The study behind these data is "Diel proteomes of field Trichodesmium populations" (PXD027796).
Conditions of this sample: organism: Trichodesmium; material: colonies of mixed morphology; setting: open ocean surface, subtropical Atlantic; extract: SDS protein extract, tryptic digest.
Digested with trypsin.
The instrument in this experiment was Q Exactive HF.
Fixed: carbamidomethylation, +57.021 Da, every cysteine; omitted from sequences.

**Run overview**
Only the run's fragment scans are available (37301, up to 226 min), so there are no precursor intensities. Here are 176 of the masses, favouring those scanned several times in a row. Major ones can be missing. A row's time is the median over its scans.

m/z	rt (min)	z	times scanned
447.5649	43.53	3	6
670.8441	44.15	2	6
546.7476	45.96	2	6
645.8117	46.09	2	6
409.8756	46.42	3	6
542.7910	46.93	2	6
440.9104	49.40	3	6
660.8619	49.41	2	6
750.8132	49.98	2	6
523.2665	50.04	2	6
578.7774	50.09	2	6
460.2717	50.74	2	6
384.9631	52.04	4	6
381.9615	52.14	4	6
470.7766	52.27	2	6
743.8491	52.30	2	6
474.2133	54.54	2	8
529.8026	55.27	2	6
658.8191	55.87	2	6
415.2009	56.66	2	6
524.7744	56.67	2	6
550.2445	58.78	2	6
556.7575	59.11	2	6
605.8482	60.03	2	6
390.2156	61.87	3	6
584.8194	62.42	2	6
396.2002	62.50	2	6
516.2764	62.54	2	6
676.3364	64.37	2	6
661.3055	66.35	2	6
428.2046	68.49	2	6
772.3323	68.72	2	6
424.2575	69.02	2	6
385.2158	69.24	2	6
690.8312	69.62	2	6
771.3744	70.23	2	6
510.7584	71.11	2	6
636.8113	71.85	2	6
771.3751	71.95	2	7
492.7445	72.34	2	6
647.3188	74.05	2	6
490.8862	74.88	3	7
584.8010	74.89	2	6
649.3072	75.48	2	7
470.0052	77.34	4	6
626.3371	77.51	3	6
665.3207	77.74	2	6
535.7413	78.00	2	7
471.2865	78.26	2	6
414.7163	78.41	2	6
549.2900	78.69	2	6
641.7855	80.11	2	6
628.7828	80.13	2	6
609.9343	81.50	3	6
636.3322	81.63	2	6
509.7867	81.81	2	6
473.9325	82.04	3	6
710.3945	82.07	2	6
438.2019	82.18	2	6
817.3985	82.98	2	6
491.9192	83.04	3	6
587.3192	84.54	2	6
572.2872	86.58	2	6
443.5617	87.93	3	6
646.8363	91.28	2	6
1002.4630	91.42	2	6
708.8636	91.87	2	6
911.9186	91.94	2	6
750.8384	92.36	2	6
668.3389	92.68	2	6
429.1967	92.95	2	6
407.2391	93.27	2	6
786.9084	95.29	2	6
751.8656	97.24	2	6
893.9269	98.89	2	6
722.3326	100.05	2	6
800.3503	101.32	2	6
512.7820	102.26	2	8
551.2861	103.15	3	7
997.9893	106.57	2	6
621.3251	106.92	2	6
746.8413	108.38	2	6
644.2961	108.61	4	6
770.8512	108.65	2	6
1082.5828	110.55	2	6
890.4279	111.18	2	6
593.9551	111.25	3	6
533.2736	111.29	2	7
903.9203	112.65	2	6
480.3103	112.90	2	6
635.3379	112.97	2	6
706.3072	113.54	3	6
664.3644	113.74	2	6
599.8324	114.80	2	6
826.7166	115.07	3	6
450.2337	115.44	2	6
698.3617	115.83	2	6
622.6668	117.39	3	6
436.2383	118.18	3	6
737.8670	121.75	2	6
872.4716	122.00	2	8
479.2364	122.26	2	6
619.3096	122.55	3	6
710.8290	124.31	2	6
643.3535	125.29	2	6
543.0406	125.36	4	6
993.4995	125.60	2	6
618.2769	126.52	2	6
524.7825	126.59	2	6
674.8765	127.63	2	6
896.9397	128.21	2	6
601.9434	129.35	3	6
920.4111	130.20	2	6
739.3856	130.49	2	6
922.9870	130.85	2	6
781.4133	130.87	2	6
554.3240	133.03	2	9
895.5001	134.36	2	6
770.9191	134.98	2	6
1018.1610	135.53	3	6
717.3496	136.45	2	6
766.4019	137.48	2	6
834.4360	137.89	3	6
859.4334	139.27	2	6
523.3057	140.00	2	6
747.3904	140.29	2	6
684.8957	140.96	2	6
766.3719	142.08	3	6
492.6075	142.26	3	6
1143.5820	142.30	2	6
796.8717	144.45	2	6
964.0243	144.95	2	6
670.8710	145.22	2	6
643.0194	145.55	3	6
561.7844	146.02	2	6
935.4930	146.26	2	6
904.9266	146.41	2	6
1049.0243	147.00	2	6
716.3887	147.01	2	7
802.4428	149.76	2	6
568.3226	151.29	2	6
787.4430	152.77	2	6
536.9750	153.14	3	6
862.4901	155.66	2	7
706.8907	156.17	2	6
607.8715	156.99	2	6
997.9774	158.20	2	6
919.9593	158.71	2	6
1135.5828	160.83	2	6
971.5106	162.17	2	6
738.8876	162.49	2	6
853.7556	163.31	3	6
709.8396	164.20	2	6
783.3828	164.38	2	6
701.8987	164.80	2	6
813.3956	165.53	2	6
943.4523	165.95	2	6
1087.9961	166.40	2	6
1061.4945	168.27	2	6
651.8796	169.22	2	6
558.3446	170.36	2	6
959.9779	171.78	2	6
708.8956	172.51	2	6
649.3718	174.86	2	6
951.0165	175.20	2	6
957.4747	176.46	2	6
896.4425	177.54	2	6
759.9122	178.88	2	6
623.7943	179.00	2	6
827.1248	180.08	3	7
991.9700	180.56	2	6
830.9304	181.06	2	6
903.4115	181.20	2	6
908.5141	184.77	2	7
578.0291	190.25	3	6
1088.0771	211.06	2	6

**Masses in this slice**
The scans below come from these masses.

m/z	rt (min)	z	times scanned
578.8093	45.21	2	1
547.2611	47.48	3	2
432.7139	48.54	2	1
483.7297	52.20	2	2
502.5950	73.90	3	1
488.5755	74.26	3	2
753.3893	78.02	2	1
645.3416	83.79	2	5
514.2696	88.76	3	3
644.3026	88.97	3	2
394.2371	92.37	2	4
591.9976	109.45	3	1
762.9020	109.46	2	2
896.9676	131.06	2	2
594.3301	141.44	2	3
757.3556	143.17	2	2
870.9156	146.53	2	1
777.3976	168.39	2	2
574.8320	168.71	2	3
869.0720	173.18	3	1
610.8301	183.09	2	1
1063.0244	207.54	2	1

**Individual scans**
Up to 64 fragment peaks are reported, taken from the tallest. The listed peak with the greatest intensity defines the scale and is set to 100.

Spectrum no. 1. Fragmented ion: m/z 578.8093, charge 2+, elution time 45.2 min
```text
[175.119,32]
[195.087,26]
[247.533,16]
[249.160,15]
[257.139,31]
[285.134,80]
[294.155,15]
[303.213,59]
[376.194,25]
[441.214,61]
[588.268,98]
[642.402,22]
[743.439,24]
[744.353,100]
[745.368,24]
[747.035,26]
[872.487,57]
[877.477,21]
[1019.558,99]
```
Interpretation: HFETPIEKR
Confidence: 90%
Other candidates: HFETPLEKR (10%)
I/L variants: identical fragment masses.
Annotated peaks (first sequence): 1019.558 y8, 285.134 b2, 303.213 y2, 872.487 y7, 175.119 y1, 257.139 a2, 743.439 y6

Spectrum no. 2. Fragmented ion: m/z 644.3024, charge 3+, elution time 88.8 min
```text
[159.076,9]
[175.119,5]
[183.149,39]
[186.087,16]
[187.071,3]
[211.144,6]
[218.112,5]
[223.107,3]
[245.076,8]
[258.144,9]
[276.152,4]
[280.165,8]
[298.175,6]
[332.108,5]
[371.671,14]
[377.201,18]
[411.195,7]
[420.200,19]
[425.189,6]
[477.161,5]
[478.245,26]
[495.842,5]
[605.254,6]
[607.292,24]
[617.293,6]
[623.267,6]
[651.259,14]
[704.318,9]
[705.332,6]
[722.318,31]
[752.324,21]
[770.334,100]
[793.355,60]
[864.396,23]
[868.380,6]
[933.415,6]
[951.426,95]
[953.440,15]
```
Interpretation: FKEDSYPISAADETTQ[+0.9840]K
Confidence: 98%
Annotated peaks: 770.334 b6, 951.426 y9, 793.355 y7, 183.149 int PI-CO, 722.318 y6, 478.245 y4, 607.292 y5, 864.396 y8, 752.324 b6-H2O, 377.201 y3, 159.076 int SA, 258.144 y2-H2O, 704.318 y6-H2O, 280.165 int PIS-H2O, 245.076 int ED, 211.144 int PI, 425.189 b7-H2O^2, 298.175 int PIS, 933.415 y9-H2O, 332.108 int EDS, 276.152 y2, 187.071 int AD

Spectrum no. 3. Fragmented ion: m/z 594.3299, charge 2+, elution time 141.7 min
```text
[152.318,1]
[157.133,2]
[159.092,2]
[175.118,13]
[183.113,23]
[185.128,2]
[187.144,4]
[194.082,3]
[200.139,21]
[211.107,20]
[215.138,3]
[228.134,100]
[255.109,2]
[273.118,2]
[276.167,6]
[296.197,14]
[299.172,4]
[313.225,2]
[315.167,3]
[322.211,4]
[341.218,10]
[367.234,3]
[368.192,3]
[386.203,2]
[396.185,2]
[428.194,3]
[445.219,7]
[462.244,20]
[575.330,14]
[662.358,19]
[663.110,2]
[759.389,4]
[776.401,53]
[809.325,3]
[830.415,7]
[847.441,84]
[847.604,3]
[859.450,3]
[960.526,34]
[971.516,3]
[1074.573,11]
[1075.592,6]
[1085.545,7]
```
Interpretation: LNIANSIWTR
Confidence: 99%
Annotated peaks: 228.134 b2, 847.441 y7, 776.401 y6, 960.526 y8, 200.139 a2, 211.107 b2-NH3, 462.244 y3, 662.358 y5, 575.330 y4, 175.118 y1, 1074.573 y9, 341.218 b3, 445.219 y3-NH3, 830.415 y7-NH3, 276.167 y2, 299.172 int NIA, 315.167 int NSI, 159.092 imm. W, 273.118 int ANS, 157.133 int IA-CO, 255.109 int ANS-H2O, 386.203 int IANS, 313.225 a3, 185.128 int IA

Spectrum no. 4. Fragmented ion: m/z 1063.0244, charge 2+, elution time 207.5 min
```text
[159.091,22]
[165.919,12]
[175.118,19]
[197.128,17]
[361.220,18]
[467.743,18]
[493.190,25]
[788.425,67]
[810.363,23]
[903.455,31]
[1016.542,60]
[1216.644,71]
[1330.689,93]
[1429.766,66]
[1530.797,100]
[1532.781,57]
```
Interpretation: GMYGWTVNSLIDNALESVR
Confidence: 99%
Annotated peaks: 1530.797 y14, 1330.689 y12, 1216.644 y11, 788.425 y7, 1429.766 y13, 1016.542 y9, 903.455 y8, 159.091 imm. W, 175.118 y1, 361.220 y3

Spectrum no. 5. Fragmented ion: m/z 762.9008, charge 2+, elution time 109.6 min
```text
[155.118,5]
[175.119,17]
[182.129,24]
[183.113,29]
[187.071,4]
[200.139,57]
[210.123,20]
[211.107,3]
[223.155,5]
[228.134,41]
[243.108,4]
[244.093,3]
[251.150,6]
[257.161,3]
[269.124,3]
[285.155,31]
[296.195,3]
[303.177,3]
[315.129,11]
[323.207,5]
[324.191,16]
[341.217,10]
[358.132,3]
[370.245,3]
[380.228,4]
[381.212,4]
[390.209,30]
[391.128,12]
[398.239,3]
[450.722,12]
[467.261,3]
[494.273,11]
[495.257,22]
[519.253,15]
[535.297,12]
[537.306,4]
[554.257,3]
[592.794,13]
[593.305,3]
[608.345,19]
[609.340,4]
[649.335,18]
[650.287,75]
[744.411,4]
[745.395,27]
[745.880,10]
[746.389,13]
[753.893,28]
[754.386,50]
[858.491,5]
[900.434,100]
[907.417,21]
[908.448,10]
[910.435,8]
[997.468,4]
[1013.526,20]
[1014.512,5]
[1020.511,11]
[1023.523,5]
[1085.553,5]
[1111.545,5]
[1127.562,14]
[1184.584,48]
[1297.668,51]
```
Interpretation: none found

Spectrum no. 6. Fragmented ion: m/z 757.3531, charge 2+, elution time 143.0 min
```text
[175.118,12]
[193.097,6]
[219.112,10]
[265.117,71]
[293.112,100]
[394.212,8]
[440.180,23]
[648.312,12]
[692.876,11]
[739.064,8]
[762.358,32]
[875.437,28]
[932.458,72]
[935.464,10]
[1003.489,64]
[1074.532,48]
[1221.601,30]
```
Interpretation: not identified

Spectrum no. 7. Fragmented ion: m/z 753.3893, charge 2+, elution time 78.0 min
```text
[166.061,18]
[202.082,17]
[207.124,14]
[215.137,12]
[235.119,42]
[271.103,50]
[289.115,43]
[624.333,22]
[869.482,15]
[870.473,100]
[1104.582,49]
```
Interpretation: SNSIPHPIDGVGGGAK
Confidence: 90%
Annotated peaks: 870.473 y10, 271.103 b3-H2O, 1104.582 y12, 289.115 b3, 235.119 int PH, 202.082 b2, 207.124 int PH-CO

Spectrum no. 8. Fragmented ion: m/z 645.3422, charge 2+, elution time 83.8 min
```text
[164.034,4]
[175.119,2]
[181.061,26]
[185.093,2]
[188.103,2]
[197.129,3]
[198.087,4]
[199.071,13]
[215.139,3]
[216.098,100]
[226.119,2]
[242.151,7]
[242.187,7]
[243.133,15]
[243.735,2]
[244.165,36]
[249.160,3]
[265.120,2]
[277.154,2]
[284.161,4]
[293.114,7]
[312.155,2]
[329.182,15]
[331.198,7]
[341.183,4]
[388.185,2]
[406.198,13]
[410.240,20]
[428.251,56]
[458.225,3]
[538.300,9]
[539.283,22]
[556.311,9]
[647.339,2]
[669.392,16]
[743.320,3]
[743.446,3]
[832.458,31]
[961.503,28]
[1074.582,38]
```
Interpretation: SQLEYIQPSPK
Confidence: 99%
Annotated peaks: 216.098 b2, 428.251 y4, 1074.582 y9, 244.165 y2, 832.458 y7, 961.503 y8, 539.283 y5-NH3, 410.240 y4-H2O, 669.392 y6, 243.133 int LE, 329.182 b3, 199.071 b2-NH3, 406.198 int LEY, 538.300 y5-H2O, 556.311 y5, 242.151 int QL, 331.198 y3, 293.114 int EY, 198.087 b2-H2O, 215.139 int LE-CO, 249.160 int YI-CO, 458.225 b4, 188.103 a2, 277.154 int YI, 185.093 int PS, 388.185 int LEY-H2O, 312.155 b3-NH3, 265.120 int EY-CO, 226.119 int QP

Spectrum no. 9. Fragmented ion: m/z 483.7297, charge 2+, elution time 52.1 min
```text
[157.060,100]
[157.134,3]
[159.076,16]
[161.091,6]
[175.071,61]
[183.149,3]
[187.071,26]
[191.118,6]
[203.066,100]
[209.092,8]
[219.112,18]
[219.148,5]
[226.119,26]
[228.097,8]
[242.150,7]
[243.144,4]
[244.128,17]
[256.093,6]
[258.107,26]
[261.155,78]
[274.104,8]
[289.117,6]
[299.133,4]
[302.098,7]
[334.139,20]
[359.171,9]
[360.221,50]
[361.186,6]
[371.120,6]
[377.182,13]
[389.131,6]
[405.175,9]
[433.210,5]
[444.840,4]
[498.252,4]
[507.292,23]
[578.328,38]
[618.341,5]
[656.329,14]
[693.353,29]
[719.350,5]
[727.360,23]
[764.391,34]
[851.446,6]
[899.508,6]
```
Interpretation: SDADAFVNK
Confidence: 99%
Annotated peaks: 203.066 b2, 261.155 y2, 175.071 a2, 360.221 y3, 578.328 y5, 764.391 y7, 693.353 y6, 258.107 int ADA, 187.071 int DA, 507.292 y4, 334.139 int DAF, 219.112 int AF, 244.128 y2-NH3, 159.076 int DA-CO, 405.175 int ADAF, 274.104 b3, 302.098 int DAD, 361.186 int FVN, 389.131 b4, 191.118 int AF-CO, 256.093 b3-H2O, 371.120 b4-H2O, 433.210 int DAFV, 243.144 y2-H2O

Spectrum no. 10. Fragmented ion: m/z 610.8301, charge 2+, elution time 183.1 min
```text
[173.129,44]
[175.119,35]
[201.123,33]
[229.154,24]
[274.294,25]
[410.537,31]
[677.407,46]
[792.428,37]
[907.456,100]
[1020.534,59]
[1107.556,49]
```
Interpretation: LSLDDFEIIR
Confidence: 99%
Annotated peaks: 907.456 y7, 1020.534 y8, 1107.556 y9, 677.407 y5, 173.129 a2, 792.428 y6, 175.119 y1, 201.123 b2

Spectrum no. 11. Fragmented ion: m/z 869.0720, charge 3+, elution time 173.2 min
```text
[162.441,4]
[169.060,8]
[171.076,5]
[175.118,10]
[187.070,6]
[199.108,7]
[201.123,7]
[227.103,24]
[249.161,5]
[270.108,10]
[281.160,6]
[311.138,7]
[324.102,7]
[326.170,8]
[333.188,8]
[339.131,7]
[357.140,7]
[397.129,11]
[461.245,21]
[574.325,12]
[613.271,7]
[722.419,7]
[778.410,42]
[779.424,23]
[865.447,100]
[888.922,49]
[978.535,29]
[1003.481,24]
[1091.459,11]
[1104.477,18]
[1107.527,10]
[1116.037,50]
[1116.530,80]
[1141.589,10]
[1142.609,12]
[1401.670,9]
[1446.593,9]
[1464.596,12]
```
Interpretation: EGTSPEVEPGVTSGDYLSGFIQGTR, carrying a sodium ion in place of a proton (+21.982 Da) at an undetermined site
Confidence: 40%
Other candidates: other (60%)
Annotated peaks: 865.447 y8, 1116.530 y21^2+i, 1116.037 y21^2, 888.922 y17^2, 778.410 y7, 978.535 y9, 227.103 int PE, 461.245 y4, 574.325 y5, 1464.596 b15, 175.118 y1, 1107.527 y21-NH3^2, 270.108 b3-H2O, 1141.589 y10, 1446.593 b15-H2O, 326.170 int PEV, 169.060 b2-H2O, 333.188 y3, 201.123 int VT, 199.108 int PE-CO, 357.140 b4-H2O, 187.070 b2

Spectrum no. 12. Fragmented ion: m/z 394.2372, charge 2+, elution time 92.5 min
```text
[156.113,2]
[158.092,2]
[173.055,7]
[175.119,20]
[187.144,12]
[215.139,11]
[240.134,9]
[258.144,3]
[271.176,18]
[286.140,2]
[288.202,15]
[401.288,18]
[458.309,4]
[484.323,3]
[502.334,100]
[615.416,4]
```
Interpretation: DGLTIIR
Confidence: 80%
Other candidates: DGITLIR (10%)
I/L variants: identical fragment masses.
Annotated peaks (first sequence): 502.334 y4, 175.119 y1, 401.288 y3, 271.176 y2-NH3, 288.202 y2, 187.144 int LT-CO, 215.139 int LT, 173.055 b2, 615.416 y5, 484.323 y4-H2O, 258.144 a3, 158.092 y1-NH3, 286.140 b3

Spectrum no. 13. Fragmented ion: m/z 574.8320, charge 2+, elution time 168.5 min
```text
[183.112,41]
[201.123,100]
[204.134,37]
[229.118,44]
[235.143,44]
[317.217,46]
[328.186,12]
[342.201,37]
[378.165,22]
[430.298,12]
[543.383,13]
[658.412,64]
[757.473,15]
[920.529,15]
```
Interpretation: EVYVDILLGK
Confidence: 99%
Annotated peaks: 201.123 a2, 658.412 y6, 317.217 y3, 229.118 b2, 204.134 y2, 342.201 int DIL, 378.165 int YVD, 920.529 y8, 757.473 y7, 543.383 y5, 328.186 int VDI, 430.298 y4

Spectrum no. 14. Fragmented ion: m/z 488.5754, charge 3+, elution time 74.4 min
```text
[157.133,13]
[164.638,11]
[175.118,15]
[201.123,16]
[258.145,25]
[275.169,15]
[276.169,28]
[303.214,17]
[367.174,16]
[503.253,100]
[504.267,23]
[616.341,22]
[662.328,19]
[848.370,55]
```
Interpretation: FKIDNDDLNNQK
Confidence: 90%
Annotated peaks: 503.253 y4, 848.370 b7, 276.169 b2, 258.145 y2-NH3, 616.341 y5, 367.174 b6^2, 275.169 y2

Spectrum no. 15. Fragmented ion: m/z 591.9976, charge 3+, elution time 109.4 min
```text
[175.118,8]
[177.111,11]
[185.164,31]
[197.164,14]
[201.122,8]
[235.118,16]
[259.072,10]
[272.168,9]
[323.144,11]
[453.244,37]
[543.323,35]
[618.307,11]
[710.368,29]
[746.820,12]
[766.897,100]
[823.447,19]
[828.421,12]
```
Interpretation: KIIGATNPLTAEPGTIR and a sodium ion in place of a proton (+21.982 Da), position not fixed by the fragments
Confidence: 40%
Other candidates: other (60%)
Annotated peaks: 766.897 y15^2, 543.323 y5, 710.368 y14^2, 823.447 y16^2, 272.168 y5^2, 175.118 y1

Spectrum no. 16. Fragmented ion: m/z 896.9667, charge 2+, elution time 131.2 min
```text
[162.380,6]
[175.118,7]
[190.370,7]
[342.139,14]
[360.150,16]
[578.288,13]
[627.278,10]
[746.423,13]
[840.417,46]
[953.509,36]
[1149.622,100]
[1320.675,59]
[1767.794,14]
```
Interpretation: SGASGIGNPVLYVGSTTGR
Confidence: 90%
Annotated peaks: 1149.622 y11, 1320.675 y13, 840.417 b10, 953.509 b11, 360.150 b5, 342.139 b5-H2O, 578.288 y6, 175.118 y1

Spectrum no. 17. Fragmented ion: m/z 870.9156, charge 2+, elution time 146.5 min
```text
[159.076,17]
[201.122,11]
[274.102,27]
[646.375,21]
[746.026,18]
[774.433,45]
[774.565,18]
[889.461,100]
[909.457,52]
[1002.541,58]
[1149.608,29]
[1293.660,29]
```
Interpretation: SADSSGSFIDGAGLESLK
Confidence: 90%
Annotated peaks: 889.461 y9, 1002.541 y10, 774.433 y8, 1149.608 y11, 1293.660 y13, 274.102 b3, 646.375 y6, 159.076 b2, 201.122 int SL

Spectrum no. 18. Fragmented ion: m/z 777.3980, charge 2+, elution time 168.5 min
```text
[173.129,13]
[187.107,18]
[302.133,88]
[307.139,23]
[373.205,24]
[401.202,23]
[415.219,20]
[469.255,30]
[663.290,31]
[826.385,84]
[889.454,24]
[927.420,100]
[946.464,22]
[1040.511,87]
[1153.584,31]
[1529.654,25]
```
Interpretation: VSDVILTGGGADFFR
Confidence: 99%
Annotated peaks: 927.420 y9, 302.133 b3, 1040.511 y10, 826.385 y8, 1153.584 y11, 469.255 y3, 373.205 a4, 401.202 b4, 415.219 int SDVI, 187.107 b2

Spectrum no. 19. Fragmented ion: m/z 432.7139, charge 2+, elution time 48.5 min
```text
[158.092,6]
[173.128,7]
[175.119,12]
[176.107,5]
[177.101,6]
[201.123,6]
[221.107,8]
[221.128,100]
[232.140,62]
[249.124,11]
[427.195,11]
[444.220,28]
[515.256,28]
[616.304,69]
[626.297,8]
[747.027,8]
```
Interpretation: TFTAPDGR
Confidence: 99%
Annotated peaks: 221.128 a2, 616.304 y6, 232.140 y2, 444.220 y4, 515.256 y5, 175.119 y1, 249.124 b2, 427.195 y4-NH3, 158.092 y1-NH3

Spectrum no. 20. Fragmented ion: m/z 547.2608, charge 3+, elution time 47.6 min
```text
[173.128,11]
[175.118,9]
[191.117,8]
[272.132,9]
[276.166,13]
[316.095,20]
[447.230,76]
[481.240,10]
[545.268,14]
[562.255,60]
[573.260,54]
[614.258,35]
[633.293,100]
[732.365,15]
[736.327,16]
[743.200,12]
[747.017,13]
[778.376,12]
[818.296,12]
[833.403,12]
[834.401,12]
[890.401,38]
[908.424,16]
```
Interpretation: KGSN[+0.9840]GQYATVADSANR
Confidence: 85%
Other candidates: KGSNGQ[+0.9840]YATVADSANR (10%)
Positional isomers that this scan does not fully resolve.
Annotated peaks (first sequence): 633.293 y6, 447.230 y4, 562.255 y5, 573.260 b6, 890.401 b9-H2O, 736.327 b7, 732.365 y7, 545.268 a6, 834.401 y8+i, 833.403 y8, 175.118 y1, 272.132 y2-NH3

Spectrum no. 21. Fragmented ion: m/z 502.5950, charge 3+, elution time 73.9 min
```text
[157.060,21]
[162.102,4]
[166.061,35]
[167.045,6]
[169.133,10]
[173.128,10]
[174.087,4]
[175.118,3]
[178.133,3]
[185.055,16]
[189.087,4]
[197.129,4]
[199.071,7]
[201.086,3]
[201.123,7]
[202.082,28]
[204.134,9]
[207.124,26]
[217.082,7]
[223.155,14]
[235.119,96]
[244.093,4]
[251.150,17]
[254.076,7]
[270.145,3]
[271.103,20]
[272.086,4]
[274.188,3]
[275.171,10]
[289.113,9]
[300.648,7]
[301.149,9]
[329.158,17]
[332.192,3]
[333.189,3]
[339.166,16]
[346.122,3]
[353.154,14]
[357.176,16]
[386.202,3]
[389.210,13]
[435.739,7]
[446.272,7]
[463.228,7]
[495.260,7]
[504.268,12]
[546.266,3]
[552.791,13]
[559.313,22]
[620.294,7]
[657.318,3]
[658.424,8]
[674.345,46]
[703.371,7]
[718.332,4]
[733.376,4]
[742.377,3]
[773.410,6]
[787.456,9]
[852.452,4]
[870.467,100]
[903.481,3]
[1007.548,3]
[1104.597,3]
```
The same neutral mass as scan 7, in a different charge state, but 4 min earlier. Recurring here: that scan's b2, b3, y10 and y12.
Interpretation: SNSIPHPIDGVGGGAK
Confidence: 99%
Annotated peaks: 870.467 y10, 202.082 b2, 271.103 b3-H2O, 185.055 b2-NH3, 389.210 y5, 552.791 y12^2, 504.268 y11^2, 275.171 y3, 289.113 b3, 435.739 y10^2, 201.123 y2-NH3, 463.228 int HPID, 495.260 y11-H2O^2, 773.410 y9, 852.452 y10-H2O, 272.086 b3-NH3, 174.087 a2, 1104.597 y12, 332.192 y4

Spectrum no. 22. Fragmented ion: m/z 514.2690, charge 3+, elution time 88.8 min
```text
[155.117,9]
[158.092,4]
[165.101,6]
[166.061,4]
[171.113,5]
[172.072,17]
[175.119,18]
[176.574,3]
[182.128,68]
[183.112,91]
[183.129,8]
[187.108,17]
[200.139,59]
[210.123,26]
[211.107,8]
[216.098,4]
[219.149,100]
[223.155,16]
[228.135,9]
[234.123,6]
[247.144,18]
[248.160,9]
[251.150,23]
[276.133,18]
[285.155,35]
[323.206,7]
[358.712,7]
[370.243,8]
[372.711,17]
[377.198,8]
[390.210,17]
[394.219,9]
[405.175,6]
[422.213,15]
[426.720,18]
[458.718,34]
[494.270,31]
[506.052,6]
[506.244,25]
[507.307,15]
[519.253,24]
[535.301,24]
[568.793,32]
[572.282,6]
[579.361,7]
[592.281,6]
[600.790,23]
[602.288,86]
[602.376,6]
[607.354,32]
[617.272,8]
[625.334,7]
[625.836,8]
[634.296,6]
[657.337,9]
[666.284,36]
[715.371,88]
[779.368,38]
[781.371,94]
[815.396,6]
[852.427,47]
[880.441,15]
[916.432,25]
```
Interpretation: no peptide assigned

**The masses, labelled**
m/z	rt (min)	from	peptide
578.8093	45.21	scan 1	HFETPIEKR
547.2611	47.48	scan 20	KGSN[+0.9840]GQYATVADSANR (site uncertain)
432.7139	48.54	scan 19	TFTAPDGR
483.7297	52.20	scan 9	SDADAFVNK
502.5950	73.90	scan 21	SNSIPHPIDGVGGGAK
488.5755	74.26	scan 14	FKIDNDDLNNQK
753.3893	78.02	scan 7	SNSIPHPIDGVGGGAK
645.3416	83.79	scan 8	SQLEYIQPSPK
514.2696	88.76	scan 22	unlabelled
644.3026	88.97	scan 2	FKEDSYPISAADETTQ[+0.9840]K
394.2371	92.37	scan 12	DGLTIIR (I or L uncertain)
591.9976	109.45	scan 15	KIIGATNPLTAEPGTIR and a sodium ion in place of a proton (+21.982 Da), position not fixed by the fragments (only a guess)
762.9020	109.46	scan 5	unlabelled
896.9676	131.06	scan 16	SGASGIGNPVLYVGSTTGR
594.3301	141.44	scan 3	LNIANSIWTR
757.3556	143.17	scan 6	unlabelled
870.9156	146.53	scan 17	SADSSGSFIDGAGLESLK
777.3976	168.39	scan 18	VSDVILTGGGADFFR
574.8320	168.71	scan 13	EVYVDILLGK
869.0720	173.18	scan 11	EGTSPEVEPGVTSGDYLSGFIQGTR and a sodium ion in place of a proton (+21.982 Da), position not fixed by the fragments (only a guess)
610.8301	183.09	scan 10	LSLDDFEIIR
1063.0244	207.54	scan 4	GMYGWTVNSLIDNALESVR